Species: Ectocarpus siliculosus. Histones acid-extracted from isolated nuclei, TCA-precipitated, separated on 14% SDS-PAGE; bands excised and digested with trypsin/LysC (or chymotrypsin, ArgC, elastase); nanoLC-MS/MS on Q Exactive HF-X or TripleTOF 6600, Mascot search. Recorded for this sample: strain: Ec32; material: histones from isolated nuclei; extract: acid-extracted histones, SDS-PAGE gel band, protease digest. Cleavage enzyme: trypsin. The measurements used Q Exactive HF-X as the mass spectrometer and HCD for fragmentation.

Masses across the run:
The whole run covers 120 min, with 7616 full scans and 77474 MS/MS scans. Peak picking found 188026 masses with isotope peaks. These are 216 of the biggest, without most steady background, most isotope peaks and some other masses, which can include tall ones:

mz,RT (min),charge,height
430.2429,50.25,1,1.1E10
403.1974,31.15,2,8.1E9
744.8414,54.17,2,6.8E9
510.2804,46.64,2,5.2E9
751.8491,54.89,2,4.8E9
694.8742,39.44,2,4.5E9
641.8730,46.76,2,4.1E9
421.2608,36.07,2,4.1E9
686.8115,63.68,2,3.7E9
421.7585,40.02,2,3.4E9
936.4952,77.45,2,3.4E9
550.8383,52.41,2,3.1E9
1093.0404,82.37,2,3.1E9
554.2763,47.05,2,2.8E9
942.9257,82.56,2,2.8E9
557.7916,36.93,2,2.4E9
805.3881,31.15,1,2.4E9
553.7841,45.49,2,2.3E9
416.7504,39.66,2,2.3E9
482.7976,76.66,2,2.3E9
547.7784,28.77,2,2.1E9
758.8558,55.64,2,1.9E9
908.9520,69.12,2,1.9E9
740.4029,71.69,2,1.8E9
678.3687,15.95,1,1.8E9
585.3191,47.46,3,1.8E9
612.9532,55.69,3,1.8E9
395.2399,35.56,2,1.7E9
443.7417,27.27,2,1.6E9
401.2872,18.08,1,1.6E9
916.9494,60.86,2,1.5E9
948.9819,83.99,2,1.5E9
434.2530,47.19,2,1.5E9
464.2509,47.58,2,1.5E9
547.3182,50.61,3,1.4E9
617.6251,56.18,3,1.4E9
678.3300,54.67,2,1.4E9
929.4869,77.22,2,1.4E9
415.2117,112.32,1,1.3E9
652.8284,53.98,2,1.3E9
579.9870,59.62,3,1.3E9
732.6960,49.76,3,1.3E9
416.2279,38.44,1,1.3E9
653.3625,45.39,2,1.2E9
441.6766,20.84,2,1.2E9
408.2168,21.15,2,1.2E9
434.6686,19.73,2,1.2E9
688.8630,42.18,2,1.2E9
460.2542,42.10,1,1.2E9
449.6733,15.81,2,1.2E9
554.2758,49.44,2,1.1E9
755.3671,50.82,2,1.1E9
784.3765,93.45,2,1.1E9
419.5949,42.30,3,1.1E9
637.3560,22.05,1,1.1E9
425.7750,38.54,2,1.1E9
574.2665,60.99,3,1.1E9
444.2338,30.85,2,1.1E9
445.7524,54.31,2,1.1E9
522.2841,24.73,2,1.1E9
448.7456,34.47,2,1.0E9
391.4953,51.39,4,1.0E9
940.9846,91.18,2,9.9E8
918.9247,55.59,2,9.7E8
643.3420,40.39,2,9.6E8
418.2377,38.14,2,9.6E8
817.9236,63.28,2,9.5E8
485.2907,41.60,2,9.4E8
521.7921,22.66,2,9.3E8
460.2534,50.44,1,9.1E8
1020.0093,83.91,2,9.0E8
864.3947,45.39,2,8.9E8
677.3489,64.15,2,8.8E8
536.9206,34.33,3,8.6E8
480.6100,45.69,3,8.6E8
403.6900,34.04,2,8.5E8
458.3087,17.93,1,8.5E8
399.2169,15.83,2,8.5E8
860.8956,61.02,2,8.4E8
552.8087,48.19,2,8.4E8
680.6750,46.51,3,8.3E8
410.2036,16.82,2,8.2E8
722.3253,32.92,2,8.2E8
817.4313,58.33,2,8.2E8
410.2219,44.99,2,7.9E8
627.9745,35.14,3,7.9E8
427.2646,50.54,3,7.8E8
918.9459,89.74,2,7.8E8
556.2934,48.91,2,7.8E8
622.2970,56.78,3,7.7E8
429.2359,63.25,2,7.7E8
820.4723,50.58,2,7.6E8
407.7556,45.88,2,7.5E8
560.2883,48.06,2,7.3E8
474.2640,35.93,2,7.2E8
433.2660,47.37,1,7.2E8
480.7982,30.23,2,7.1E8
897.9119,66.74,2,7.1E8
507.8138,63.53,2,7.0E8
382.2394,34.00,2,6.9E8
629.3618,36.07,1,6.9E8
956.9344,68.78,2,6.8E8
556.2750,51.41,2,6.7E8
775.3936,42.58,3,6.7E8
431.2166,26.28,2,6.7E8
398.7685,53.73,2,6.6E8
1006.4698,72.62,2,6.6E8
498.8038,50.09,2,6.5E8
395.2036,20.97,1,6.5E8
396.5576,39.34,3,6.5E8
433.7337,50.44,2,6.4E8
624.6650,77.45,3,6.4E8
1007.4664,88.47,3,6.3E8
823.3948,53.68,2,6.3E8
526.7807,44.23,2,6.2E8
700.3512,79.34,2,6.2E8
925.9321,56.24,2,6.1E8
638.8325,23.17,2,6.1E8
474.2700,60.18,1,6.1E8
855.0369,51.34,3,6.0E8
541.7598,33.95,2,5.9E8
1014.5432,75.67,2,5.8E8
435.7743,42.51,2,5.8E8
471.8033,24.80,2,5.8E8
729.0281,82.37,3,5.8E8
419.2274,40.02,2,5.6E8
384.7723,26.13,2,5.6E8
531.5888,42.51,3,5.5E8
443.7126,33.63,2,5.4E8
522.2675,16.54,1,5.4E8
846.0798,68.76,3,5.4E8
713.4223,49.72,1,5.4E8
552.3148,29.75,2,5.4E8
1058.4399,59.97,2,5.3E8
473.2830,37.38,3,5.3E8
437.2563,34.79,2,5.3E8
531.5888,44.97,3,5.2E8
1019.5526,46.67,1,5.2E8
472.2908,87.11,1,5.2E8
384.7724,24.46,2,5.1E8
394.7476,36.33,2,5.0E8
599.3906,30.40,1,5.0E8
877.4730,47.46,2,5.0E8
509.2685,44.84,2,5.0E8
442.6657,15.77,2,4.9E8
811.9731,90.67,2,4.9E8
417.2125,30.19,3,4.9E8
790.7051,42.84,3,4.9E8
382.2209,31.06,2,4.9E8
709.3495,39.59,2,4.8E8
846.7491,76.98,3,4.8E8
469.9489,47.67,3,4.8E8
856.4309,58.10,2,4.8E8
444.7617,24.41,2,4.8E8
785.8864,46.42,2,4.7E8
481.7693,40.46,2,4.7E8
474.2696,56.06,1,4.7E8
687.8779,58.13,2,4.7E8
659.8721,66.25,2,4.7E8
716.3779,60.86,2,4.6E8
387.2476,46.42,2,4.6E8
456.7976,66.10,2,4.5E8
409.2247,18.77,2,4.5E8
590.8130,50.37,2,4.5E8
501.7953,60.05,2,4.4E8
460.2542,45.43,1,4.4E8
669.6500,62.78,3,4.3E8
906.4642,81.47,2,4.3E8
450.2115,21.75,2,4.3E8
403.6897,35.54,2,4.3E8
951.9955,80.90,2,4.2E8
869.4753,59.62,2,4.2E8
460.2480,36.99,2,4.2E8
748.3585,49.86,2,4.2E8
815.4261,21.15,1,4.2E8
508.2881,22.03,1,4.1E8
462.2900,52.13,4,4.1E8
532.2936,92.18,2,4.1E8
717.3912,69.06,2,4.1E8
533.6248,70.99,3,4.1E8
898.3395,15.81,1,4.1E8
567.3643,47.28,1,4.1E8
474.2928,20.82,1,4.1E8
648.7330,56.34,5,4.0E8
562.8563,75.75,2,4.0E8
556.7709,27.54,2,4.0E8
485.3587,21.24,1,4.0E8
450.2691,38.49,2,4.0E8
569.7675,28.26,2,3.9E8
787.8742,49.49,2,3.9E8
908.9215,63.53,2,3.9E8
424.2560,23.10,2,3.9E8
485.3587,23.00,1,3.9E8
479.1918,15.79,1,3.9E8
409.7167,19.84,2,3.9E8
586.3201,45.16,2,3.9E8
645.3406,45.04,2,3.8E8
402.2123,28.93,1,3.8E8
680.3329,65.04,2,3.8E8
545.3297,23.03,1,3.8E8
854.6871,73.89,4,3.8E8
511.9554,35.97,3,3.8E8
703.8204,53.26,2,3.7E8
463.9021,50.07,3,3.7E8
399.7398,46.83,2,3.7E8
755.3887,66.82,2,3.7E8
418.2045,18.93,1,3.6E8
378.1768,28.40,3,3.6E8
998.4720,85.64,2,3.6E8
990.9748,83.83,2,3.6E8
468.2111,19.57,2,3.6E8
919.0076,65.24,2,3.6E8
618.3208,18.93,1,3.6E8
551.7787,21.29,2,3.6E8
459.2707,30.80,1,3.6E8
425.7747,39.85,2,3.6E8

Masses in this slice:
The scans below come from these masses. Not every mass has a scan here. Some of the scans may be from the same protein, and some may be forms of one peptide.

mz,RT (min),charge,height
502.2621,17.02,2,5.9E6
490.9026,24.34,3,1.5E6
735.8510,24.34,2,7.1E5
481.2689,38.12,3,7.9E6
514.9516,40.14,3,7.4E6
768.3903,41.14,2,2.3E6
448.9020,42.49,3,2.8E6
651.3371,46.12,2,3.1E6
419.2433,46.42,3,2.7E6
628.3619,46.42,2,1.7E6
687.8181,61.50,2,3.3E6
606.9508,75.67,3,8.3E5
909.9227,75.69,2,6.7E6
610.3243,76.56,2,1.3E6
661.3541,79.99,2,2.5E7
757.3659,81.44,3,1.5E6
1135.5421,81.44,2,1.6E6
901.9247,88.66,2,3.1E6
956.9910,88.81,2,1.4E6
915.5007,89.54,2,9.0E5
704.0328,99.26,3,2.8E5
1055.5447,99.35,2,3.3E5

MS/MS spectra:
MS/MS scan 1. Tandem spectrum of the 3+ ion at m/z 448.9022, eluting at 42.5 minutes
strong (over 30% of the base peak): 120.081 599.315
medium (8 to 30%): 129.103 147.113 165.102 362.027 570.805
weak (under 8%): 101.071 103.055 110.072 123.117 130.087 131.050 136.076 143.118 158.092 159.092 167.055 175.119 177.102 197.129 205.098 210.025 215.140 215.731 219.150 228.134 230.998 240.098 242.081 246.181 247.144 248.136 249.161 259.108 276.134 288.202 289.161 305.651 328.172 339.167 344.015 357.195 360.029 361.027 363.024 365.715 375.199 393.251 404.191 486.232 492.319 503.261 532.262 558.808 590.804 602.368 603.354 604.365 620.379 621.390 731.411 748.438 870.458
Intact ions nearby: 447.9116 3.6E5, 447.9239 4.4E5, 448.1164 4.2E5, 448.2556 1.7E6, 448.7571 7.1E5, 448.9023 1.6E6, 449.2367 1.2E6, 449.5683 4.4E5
Fragment assignments:
imm. Q 101.071
imm. F 120.081
y1-NH3 158.092
imm. W 159.092
y1 175.119
a2 177.102
b2 205.098
y3 289.161
internal GGGR 328.172
y5 532.262
y11^2 570.805
y12-NH3^2 590.804
y12^2 599.315
b9 870.458
Best candidate: FGGGRPQLGWGGR
Estimated confidence: 99%
Source protein: Rhomboid-like protease (Esi_0097_0065, D7G9C1)
Probable second peptide in the scan: FQQVFVK, 2+, precursor 448.26. Ions: y1 147.113, y2 246.181, b2 276.134, y3 393.251, b3 404.191, y4 492.319, b4 503.261, y5 620.379, y6 748.438

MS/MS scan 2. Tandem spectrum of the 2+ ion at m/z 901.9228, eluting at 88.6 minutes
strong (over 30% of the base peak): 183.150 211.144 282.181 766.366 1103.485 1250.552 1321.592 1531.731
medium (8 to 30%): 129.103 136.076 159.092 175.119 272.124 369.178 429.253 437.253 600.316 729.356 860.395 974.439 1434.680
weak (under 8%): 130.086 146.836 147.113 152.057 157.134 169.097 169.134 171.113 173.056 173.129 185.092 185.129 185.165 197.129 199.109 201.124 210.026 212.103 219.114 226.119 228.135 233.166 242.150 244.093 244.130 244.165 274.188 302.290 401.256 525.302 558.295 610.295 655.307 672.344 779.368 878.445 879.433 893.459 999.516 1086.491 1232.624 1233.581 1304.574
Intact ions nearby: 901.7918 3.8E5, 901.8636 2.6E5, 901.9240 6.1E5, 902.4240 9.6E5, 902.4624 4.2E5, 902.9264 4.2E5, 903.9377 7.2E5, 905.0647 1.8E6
Fragment assignments:
imm. Y 136.076
internal IA-CO 157.134
internal VP-CO 169.134
b2 173.056
y1 175.119
internal PI-CO 183.150
internal IA 185.129
internal VP 197.129
internal PI 211.144
internal AF 219.114
internal EN 244.093
a3 244.130
b3 272.124
y2 274.188
internal PIA 282.181
b4 369.178
internal PIAF 429.253
y3 437.253
internal PIAFE 558.295
y4 600.316
y5 729.356
y12^2 766.366
y6 860.395
y7 974.439
y8 1103.485
y9 1250.552
y10-NH3 1304.574
y10 1321.592
y11 1434.680
y12 1531.731
Best candidate: DGVPIAFENMEYYVR
Estimated confidence: 99%
Source protein: Glycosyl-hydrolase 114-associated domain-containing protein (Esi_0185_0046, D7FP50)

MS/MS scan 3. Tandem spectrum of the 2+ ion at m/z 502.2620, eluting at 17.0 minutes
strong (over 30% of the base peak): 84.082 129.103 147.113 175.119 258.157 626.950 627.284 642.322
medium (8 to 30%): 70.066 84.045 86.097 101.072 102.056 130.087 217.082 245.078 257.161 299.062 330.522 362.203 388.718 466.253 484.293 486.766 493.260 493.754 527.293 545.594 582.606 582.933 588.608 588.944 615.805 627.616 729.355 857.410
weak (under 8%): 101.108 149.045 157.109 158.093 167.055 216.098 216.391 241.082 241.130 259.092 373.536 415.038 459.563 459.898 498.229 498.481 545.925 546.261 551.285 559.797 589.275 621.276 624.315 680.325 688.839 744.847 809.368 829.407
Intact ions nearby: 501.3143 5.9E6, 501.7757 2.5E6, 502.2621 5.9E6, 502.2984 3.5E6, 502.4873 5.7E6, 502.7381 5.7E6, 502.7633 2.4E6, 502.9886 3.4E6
Fragment assignments:
imm. E-H2O 84.045
imm. K-NH3 84.082
imm. L/I 86.097
imm. Q 101.072
imm. K 101.108
imm. E 102.056
y1-H2O 129.103
y1-NH3 130.087
y1 147.113
y2-H2O 257.161
a2 258.157
y3 362.203
parent-H2O^2 493.260
parent-NH3^2 493.754
b5 527.293
b6-H2O 624.315
b6 642.322
b7 729.355
y8-H2O 829.407
b8 857.410
Best candidate: REAGIDSQK
Estimated confidence: 98%
Source protein: Uncharacterized protein (Esi_0144_0049, D7FKI3)

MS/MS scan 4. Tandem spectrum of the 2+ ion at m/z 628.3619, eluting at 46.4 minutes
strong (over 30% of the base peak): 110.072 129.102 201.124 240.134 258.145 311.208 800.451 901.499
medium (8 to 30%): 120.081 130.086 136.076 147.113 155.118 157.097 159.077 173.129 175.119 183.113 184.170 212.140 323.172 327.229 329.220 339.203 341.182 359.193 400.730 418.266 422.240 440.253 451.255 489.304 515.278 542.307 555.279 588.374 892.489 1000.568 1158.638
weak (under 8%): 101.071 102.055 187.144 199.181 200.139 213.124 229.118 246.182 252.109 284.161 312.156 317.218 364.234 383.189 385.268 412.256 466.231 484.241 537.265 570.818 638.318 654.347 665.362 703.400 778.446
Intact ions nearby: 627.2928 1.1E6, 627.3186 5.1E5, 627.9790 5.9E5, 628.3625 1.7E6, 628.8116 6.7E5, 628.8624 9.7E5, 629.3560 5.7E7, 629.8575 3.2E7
Fragment assignments:
imm. E 102.055
imm. H 110.072
imm. Y 136.076
y1 175.119
a2 199.181
b3 364.234
y8^2 515.278
y5 665.362
y6 778.446
y7 892.489
Best candidate: LLHNLVYVER
Estimated confidence: 85%
Source protein: S5 DRBM domain-containing protein (Esi_0261_0025, D7FTY3)
Probable second peptide in the scan: VGTVTPDVATAVK, 2+, precursor 629.36. Ions: y1 147.113, b2 157.097, y2 246.182, b3 258.145, y3 317.218, y4 418.266, y5 489.304, y6 588.374, y7 703.400, y8 800.451, y9 901.499, y10 1000.568, y12 1158.638

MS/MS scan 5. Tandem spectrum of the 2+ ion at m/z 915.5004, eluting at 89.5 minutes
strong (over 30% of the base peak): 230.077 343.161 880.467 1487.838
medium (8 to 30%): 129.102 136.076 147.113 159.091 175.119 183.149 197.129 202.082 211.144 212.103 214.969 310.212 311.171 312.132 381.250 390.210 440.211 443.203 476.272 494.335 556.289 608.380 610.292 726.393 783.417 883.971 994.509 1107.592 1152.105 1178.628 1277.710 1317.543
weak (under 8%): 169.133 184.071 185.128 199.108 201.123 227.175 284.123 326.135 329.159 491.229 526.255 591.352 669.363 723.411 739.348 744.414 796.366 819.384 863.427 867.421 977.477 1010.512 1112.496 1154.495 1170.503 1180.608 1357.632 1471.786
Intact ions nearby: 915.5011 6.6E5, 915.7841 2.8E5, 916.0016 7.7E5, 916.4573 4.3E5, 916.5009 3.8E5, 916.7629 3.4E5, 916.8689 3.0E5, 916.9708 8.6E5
Fragment assignments: none made
Best candidate: no reliable match

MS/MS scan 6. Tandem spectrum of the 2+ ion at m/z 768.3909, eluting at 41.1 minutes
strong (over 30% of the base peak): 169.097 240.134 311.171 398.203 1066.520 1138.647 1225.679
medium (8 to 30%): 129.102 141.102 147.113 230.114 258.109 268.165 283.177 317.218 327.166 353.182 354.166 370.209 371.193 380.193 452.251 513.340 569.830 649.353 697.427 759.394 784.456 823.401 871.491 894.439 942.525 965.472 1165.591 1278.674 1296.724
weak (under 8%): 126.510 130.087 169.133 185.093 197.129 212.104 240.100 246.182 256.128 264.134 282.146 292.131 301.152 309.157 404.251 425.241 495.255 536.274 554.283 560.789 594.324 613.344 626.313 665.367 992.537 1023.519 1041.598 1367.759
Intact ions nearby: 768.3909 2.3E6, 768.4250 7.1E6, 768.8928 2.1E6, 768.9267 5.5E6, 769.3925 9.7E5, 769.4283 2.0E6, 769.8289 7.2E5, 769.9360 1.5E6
Fragment assignments:
y1-H2O 129.102
y1-NH3 130.087
y1 147.113
a2 230.114
b2-H2O 240.100
y2 246.182
b2 258.109
b3-H2O 353.182
b3-NH3 354.166
b3 371.193
y4 404.251
b4-H2O 452.251
b5-NH3 554.283
y7 649.353
parent-H2O^2 759.394
y8 823.401
y9 894.439
y10 965.472
y11 1066.520
y12 1165.591
y13 1278.674
Best candidate: QELVTAAC[Propionamide]SGTTGVK
Estimated confidence: 90%
Source protein: Uncharacterized protein (Esi_0144_0049, D7FKI3)

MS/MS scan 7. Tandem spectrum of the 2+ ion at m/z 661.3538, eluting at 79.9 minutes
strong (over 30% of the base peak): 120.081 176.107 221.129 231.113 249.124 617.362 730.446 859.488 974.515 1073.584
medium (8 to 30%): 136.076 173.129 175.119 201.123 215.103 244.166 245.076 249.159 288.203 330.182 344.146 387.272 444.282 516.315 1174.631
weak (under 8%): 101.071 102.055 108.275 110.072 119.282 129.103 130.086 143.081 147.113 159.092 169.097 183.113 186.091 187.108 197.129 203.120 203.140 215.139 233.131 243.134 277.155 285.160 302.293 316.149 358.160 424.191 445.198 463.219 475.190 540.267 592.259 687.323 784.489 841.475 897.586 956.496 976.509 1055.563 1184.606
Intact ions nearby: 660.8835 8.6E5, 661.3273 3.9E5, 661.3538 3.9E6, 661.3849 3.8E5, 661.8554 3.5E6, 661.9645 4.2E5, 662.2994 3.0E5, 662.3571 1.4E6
Fragment assignments:
imm. E 102.055
imm. F 120.081
internal TV-CO 173.129
y1 175.119
internal TV-H2O 183.113
internal VD-CO 187.108
internal LT-H2O 197.129
internal TV 201.123
internal VD 215.103
internal LT 215.139
a2 221.129
b2-H2O 231.113
internal EL 243.134
internal DE 245.076
b2 249.124
y2 288.203
internal TVD 316.149
b3-H2O 330.182
internal VDE 344.146
internal DEL 358.160
y3 387.272
b4 463.219
y4 516.315
b5 592.259
y5 617.362
y6 730.446
y7-H2O 841.475
y7 859.488
y8-H2O 956.496
y8 974.515
y9 1073.584
y10 1174.631
Best candidate: FTVDELTEVIR
Estimated confidence: 99%
Source protein: Uncharacterized protein (Esi_0144_0049, D7FKI3)

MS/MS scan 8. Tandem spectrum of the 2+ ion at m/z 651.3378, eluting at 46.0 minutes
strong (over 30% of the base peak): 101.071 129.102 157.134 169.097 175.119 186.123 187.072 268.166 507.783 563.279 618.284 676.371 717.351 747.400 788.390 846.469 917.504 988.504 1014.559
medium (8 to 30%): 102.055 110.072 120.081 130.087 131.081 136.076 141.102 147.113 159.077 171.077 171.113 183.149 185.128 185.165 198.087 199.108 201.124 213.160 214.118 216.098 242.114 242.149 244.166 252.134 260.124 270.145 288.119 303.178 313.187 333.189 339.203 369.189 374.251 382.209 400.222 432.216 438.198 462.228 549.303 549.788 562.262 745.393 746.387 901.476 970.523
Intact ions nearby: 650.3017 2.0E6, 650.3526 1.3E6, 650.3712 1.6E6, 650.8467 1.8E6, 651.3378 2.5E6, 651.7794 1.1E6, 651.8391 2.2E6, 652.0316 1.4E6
Fragment assignments:
imm. E 102.055
a2 159.077
y1 175.119
b2 187.072
internal AVA 242.149
internal TPA-H2O 252.134
a3 260.124
internal PAV 268.166
internal TPA 270.145
b3 288.119
y3 333.189
internal PAVA 339.203
b5-H2O 438.198
y4 462.228
y10^2 507.783
y11-H2O^2 549.303
y5 563.279
y7 747.400
y8 846.469
y9 917.504
y10 1014.559
Best candidate: ADTPAVAITEASR
Estimated confidence: 99%
Source protein: S5 DRBM domain-containing protein (Esi_0261_0025, D7FTY3)

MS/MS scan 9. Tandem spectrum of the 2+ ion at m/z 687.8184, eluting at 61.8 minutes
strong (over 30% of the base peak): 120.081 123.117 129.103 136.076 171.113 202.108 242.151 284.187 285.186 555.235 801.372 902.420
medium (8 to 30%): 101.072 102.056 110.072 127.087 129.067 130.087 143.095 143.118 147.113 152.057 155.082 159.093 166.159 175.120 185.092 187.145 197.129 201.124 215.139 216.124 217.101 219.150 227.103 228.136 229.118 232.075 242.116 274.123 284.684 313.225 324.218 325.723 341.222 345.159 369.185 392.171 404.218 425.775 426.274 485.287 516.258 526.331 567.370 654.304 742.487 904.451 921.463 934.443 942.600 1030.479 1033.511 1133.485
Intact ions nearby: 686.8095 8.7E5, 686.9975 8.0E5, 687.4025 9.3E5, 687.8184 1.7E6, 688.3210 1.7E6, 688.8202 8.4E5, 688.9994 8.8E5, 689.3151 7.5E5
Fragment assignments: none made
Best candidate: unidentified

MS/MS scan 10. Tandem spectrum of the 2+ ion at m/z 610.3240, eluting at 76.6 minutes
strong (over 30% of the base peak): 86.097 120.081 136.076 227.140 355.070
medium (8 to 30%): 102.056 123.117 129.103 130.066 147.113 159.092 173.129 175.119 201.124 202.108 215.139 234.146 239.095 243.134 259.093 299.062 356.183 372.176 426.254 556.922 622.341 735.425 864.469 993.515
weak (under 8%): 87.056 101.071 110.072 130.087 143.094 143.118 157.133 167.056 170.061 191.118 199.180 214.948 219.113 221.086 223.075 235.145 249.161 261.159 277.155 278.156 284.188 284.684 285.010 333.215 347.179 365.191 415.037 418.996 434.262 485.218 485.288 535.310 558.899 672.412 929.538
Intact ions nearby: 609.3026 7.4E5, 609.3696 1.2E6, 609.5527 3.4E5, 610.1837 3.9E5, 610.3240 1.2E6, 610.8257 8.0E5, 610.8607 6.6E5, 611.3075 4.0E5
Fragment assignments:
imm. L/I 86.097
imm. E 102.056
y1-H2O 129.103
y1-NH3 130.087
y1 147.113
b2 227.140
y2 234.146
y3 333.215
b3 356.183
internal LEE 372.176
y4 434.262
y5 535.310
y6 622.341
y7 735.425
y8 864.469
y9 993.515
Best candidate: [Acetyl]-ALEELSTTVSK
Estimated confidence: 99%
Source protein: ENTH domain-containing protein (Esi_0367_0008, D7FZF7)

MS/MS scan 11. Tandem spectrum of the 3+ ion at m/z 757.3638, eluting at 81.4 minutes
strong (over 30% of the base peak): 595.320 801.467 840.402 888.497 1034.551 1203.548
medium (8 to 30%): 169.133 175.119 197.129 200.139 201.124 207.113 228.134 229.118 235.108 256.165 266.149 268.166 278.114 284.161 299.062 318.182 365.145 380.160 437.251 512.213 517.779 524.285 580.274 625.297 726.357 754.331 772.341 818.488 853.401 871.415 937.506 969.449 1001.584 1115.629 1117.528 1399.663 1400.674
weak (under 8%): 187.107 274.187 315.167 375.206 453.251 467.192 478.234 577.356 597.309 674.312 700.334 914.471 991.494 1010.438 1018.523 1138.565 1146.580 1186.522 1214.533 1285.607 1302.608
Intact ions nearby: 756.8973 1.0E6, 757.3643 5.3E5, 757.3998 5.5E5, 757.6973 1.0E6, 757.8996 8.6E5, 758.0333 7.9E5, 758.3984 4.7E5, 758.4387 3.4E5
Fragment assignments:
y1 175.119
b2 187.107
internal PVS-H2O 266.149
b3-H2O 268.166
y2 274.187
internal PVS 284.161
internal SVQ 315.167
y3 437.251
y4 524.285
y5 595.320
internal PVSFEN 674.312
y12^2 700.334
y6 726.357
b8-H2O 754.331
b8 772.341
y7 840.402
b9-H2O 853.401
b9 871.415
y8 969.449
y10-NH3 1186.522
y10 1203.548
y11-NH3 1285.607
y11 1302.608
y12 1399.663
y12 isotope 1400.674
Best candidate: VSVQAGDDVPVSFENMASYVR
Estimated confidence: 99%
Source protein: Glycosyl-hydrolase 114-associated domain-containing protein (Esi_0185_0046, D7FP50)
Probable second peptide in the scan: FSYNISPMSVLVR, 2+, precursor 756.90. Ions: b2 235.108, b4 512.213, b5 625.297, y7 801.467, y8 888.497, y9 1001.584, y10 1115.629

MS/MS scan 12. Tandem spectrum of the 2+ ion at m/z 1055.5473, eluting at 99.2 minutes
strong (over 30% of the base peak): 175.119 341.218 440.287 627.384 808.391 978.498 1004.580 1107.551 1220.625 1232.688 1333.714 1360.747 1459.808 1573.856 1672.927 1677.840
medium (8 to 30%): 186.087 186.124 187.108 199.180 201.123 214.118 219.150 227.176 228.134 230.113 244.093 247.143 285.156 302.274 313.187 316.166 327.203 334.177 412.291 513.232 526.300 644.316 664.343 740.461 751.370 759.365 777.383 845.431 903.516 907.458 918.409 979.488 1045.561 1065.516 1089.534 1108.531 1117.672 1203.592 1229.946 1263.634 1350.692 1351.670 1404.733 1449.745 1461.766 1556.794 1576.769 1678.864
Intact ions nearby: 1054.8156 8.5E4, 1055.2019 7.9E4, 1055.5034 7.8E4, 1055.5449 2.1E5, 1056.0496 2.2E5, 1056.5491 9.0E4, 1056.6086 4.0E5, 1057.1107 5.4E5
Fragment assignments:
y1 175.119
a2 219.150
internal AVG 228.134
internal DGA 244.093
b2 247.143
b3-H2O 316.166
b3 334.177
y5 664.343
y6 751.370
b8-H2O 759.365
b8 777.383
y7 808.391
y8 907.458
y9 978.498
y10-H2O 1089.534
y10 1107.551
y11-NH3 1203.592
y11 1220.625
y12 1333.714
y13 1404.733
y14 1461.766
y15 1576.769
y16 1677.840
Best candidate: FVSVTDGAILEAVGSFDNLR
Estimated confidence: 99%
Source protein: Uncharacterized protein (Esi_0006_0077, D8LQF5)

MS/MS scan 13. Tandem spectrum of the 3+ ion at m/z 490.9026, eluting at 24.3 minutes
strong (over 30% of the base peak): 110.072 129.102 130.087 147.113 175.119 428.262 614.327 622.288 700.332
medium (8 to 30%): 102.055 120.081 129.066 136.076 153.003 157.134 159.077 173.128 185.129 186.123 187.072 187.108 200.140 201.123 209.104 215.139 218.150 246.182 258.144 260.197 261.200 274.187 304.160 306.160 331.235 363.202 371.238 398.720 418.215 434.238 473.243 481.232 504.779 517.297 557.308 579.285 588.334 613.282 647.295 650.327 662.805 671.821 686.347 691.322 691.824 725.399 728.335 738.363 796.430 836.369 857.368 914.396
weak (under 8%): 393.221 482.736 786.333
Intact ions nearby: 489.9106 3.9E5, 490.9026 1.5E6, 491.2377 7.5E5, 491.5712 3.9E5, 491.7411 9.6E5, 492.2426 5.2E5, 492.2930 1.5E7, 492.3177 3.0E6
Fragment assignments:
imm. E 102.055
b2 129.066
y1 175.119
y3^2 186.123
a3 200.140
y2 274.187
y3 371.238
y4 428.262
y5 557.308
y12-H2O^2 613.282
y6 614.327
y12^2 622.288
y13^2 671.821
y14-H2O^2 691.322
y14-NH3^2 691.824
y14^2 700.332
b8 728.335
b9 857.368
b10 914.396
Best candidate: AGVGRDDGEGEGPVR
Estimated confidence: 99%
Source protein: Rhomboid-like protease (Esi_0097_0065, D7G9C1)
Probable second peptide in the scan: IAAHAADLAK, 2+, precursor 490.78. Ions: y1 147.113, b2 185.129, y2 218.150, y3 331.235, y5 517.297, y6 588.334, b7 650.327, y7 725.399, y8 796.430

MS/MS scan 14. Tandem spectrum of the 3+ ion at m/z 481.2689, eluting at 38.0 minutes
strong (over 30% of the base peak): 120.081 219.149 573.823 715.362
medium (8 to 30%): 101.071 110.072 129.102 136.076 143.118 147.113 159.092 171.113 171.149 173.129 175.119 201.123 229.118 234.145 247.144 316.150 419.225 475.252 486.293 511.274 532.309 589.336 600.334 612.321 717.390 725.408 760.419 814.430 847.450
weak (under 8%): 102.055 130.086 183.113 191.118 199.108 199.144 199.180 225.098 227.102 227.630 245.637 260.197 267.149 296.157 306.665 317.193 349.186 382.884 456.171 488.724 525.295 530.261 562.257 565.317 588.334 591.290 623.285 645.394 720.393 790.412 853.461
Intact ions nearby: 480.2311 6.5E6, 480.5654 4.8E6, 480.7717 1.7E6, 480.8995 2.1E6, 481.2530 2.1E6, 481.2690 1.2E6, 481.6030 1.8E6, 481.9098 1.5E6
Fragment assignments:
imm. Q 101.071
imm. H 110.072
y1 175.119
y4^2 227.630
y6^2 306.665
y3 317.193
y11^3 382.884
y5 511.274
y10^2 525.295
y11^2 573.823
b6 589.336
y6 612.321
b7 717.390
y7 725.408
y8 853.461
Best candidate: PPTPPVQLTGHAAR
Estimated confidence: 99%
Source protein: Uncharacterized protein (Esi_0144_0049, D7FKI3)

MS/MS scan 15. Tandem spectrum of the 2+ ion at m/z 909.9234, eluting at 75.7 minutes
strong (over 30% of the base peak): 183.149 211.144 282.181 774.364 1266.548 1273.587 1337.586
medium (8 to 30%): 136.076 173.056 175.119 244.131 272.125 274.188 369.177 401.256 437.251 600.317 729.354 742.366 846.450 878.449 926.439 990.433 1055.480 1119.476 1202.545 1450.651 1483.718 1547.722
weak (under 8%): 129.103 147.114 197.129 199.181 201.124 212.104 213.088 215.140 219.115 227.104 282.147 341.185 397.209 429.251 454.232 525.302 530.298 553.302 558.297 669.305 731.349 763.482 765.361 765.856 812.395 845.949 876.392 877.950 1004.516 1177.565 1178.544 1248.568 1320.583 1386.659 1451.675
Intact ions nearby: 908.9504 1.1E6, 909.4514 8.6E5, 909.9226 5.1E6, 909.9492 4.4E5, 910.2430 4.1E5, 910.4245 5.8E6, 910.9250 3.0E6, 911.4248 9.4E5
Against scan 2, the neutral mass is about 16.00 Da heavier. Recurring here: that scan's b2, b3, b4, y1, y2, y3, y4 and y5. Moved by the same mass: scan 2's y6 to 876.392, y7 to 990.433, y8 to 1119.476, y9 to 1266.548, y10 to 1337.586.
Fragment assignments:
imm. Y 136.076
b2 173.056
y1 175.119
internal PI-CO 183.149
internal VP 197.129
internal PI 211.144
internal AF 219.115
a3 244.131
b3 272.125
y2 274.188
internal PIA 282.181
a4 341.185
b4 369.177
internal PIAF 429.251
y3 437.251
a6 525.302
b6 553.302
internal PIAFE 558.297
y4 600.317
y5 729.354
y12-CH4SO^2 742.366
y12-H2O^2 765.361
y12-NH3^2 765.856
y12^2 774.364
y6-CH4SO 812.395
y6 876.392
y7-CH4SO 926.439
y7 990.433
y8-CH4SO 1055.480
y8 1119.476
y9-CH4SO 1202.545
y9 1266.548
y10-CH4SO 1273.587
y10 1337.586
y12-CH4SO 1483.718
y12 1547.722
Best candidate: DGVPIAFENM[Oxidation]EYYVR
Estimated confidence: 99%
Source protein: Glycosyl-hydrolase 114-associated domain-containing protein (Esi_0185_0046, D7FP50)

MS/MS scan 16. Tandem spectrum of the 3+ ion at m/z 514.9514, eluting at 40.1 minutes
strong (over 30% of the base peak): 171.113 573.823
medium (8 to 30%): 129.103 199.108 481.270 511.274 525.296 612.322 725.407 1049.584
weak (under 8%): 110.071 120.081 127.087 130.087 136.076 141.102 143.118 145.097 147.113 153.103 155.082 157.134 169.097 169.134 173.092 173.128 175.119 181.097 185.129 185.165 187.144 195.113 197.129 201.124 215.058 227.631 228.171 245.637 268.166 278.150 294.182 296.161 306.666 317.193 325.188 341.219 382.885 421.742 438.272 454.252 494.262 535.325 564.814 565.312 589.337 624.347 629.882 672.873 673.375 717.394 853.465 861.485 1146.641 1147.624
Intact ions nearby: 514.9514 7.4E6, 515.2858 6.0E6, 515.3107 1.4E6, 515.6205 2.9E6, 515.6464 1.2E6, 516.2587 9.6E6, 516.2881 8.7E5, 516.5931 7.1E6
Compared with scan 14, the neutral mass is about 101.05 Da heavier. The peaks in common include that scan's y4^2, y5, y6, y6^2, y7, y8, y10^2 and y11^2.
Fragment assignments:
imm. H 110.071
internal PV-CO 169.134
a2 171.113
y1 175.119
b2-H2O 181.097
internal PP 195.113
internal PV 197.129
b2 199.108
y4^2 227.631
a3 268.166
b3-H2O 278.150
internal PPV 294.182
b3 296.161
y6^2 306.666
y3 317.193
internal PVQ 325.188
y4 454.252
y14^3 481.270
b5 494.262
y5 511.274
y10^2 525.296
y11-H2O^2 564.814
y11-NH3^2 565.312
y11^2 573.823
internal PPTPPV 589.337
y6 612.322
y12^2 624.347
y13^2 672.873
y13^2 isotope 673.375
y7 725.407
y8 853.465
y10 1049.584
y11 1146.641
Best candidate: TPPTPPVQLTGHAAR
Estimated confidence: 99%
Source protein: Uncharacterized protein (Esi_0144_0049, D7FKI3)
Probable second peptide in the scan: ATLAVVKPSAAPPPPK, 3+, precursor 515.31. Ions: y1 147.113, b2 173.092, y3 341.219, y4 438.272, y5 535.325, y9 861.485

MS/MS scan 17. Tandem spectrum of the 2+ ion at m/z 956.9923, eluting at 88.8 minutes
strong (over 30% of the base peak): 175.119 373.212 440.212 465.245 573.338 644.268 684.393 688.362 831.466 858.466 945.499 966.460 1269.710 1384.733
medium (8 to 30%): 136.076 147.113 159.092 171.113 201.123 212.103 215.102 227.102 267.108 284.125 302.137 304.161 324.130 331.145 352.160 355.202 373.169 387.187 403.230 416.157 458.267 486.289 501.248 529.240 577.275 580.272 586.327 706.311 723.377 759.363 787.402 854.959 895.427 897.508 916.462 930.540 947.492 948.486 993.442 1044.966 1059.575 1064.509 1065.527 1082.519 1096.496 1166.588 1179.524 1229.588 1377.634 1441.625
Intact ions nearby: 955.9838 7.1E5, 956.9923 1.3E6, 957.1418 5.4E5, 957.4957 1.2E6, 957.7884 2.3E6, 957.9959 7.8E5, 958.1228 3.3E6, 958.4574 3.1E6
Fragment assignments:
y1 147.113
internal GPG 212.103
b5-CH4SO 352.160
y3-H2O 355.202
y3 373.212
b5 416.157
internal PGGLD 440.212
b6-CH4SO 465.245
y4 486.289
a6 501.248
b6 529.240
b7-CH4SO 580.272
internal PLEVF 586.327
b7 644.268
y6 684.393
y7 831.466
y16^2 854.959
y8 930.540
parent-NH3^2 948.486
y9 1059.575
b11-H2O 1064.509
b11 1082.519
b12 1229.588
y11 1269.710
y12 1384.733
Best candidate: M[Oxidation]GPGGLDPLEVFPTLPEK
Estimated confidence: 99%
Source protein: Hsp90 chaperone protein kinase-targeting subunit (Esi_0345_0010, D7FYI3)

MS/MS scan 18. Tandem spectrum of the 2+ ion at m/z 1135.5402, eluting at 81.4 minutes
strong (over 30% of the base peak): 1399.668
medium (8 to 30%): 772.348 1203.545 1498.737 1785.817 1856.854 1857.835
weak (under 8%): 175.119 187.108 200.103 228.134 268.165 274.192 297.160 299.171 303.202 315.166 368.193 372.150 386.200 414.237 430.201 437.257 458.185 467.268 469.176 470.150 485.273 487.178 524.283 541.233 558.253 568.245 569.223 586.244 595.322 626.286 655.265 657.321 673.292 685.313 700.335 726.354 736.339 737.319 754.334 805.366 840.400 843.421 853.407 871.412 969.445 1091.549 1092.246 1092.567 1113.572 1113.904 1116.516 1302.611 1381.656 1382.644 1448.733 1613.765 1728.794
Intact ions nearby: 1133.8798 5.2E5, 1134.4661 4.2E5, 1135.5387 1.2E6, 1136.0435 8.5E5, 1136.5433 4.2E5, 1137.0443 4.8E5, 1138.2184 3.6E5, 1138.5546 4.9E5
The same neutral mass as scan 11, in a different charge state and at about the same time. The peaks in common include that scan's y5, y6, y7, y8, y10, y11, y12 and y12^2.
Fragment assignments:
y1 175.119
b2 187.108
internal QA 200.103
internal VQ 228.134
b3-H2O 268.165
y2 274.192
internal VQA 299.171
internal SVQ 315.166
internal QAGD 372.150
b4 414.237
y3 437.257
b5-H2O 467.268
b5 485.273
y4 524.283
y5 595.322
b7 657.321
y12^2 700.335
y6 726.354
b8-H2O 754.334
b8 772.348
y7 840.400
a9 843.421
b9-H2O 853.407
b9 871.412
y8 969.445
y9 1116.516
y10 1203.545
y11 1302.611
y12-H2O 1381.656
y12-NH3 1382.644
y12 1399.668
y13 1498.737
y14 1613.765
y15 1728.794
y16 1785.817
y17 1856.854
Best candidate: VSVQAGDDVPVSFENMASYVR
Estimated confidence: 99%
Source protein: Glycosyl-hydrolase 114-associated domain-containing protein (Esi_0185_0046, D7FP50)

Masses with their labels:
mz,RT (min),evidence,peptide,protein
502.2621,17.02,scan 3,REAGIDSQK,Uncharacterized protein (D7FKI3)
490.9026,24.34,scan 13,AGVGRDDGEGEGPVR,Rhomboid-like protease (D7G9C1)
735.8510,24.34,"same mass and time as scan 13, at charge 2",AGVGRDDGEGEGPVR,Rhomboid-like protease (D7G9C1)
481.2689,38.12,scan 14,PPTPPVQLTGHAAR,Uncharacterized protein (D7FKI3)
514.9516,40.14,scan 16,TPPTPPVQLTGHAAR,Uncharacterized protein (D7FKI3)
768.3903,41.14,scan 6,QELVTAAC[Propionamide]SGTTGVK,Uncharacterized protein (D7FKI3)
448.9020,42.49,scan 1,FGGGRPQLGWGGR,Rhomboid-like protease (D7G9C1)
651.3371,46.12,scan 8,ADTPAVAITEASR,S5 DRBM domain-containing protein (D7FTY3)
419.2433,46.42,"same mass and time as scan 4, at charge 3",LLHNLVYVER,S5 DRBM domain-containing protein (D7FTY3)
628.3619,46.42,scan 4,LLHNLVYVER,S5 DRBM domain-containing protein (D7FTY3)
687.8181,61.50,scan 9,unknown,-
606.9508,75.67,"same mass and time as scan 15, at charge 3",DGVPIAFENM[Oxidation]EYYVR,Glycosyl-hydrolase 114-associated domain-containing protein (D7FP50)
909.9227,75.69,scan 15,DGVPIAFENM[Oxidation]EYYVR,Glycosyl-hydrolase 114-associated domain-containing protein (D7FP50)
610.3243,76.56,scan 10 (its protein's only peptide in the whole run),[Acetyl]-ALEELSTTVSK,ENTH domain-containing protein (D7FZF7) (rests on one peptide)
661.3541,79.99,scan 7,FTVDELTEVIR,Uncharacterized protein (D7FKI3)
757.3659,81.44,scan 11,VSVQAGDDVPVSFENMASYVR,Glycosyl-hydrolase 114-associated domain-containing protein (D7FP50)
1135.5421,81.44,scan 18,VSVQAGDDVPVSFENMASYVR,Glycosyl-hydrolase 114-associated domain-containing protein (D7FP50)
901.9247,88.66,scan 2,DGVPIAFENMEYYVR,Glycosyl-hydrolase 114-associated domain-containing protein (D7FP50)
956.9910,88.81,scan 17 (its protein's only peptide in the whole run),M[Oxidation]GPGGLDPLEVFPTLPEK,Hsp90 chaperone protein kinase-targeting subunit (D7FYI3) (rests on one peptide)
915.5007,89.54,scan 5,unknown,-
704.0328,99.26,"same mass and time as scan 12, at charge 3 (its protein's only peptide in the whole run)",FVSVTDGAILEAVGSFDNLR,Uncharacterized protein (D8LQF5) (rests on one peptide)
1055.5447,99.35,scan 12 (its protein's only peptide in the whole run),FVSVTDGAILEAVGSFDNLR,Uncharacterized protein (D8LQF5) (rests on one peptide)

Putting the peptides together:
- Scans 1 and 13: 2 peptides of Rhomboid-like protease (Esi_0097_0065, D7G9C1). These scans cover residues 226-253 of its 473 residues.
- Scans 2, 11, 15 and 18: 2 peptides of Glycosyl-hydrolase 114-associated domain-containing protein (Esi_0185_0046, D7FP50). These scans cover residues 110-124 and 288-308 of its 505 residues.
- Scans 3, 6, 7, 14 and 16: 5 peptides of Uncharacterized protein (Esi_0144_0049, D7FKI3). These scans cover residues 2-16, 48-73 and 79-87 of its 197 residues.
- Scans 4 and 8: 2 peptides of S5 DRBM domain-containing protein (Esi_0261_0025, D7FTY3). These scans cover residues 247-259 and 263-272 of its 370 residues.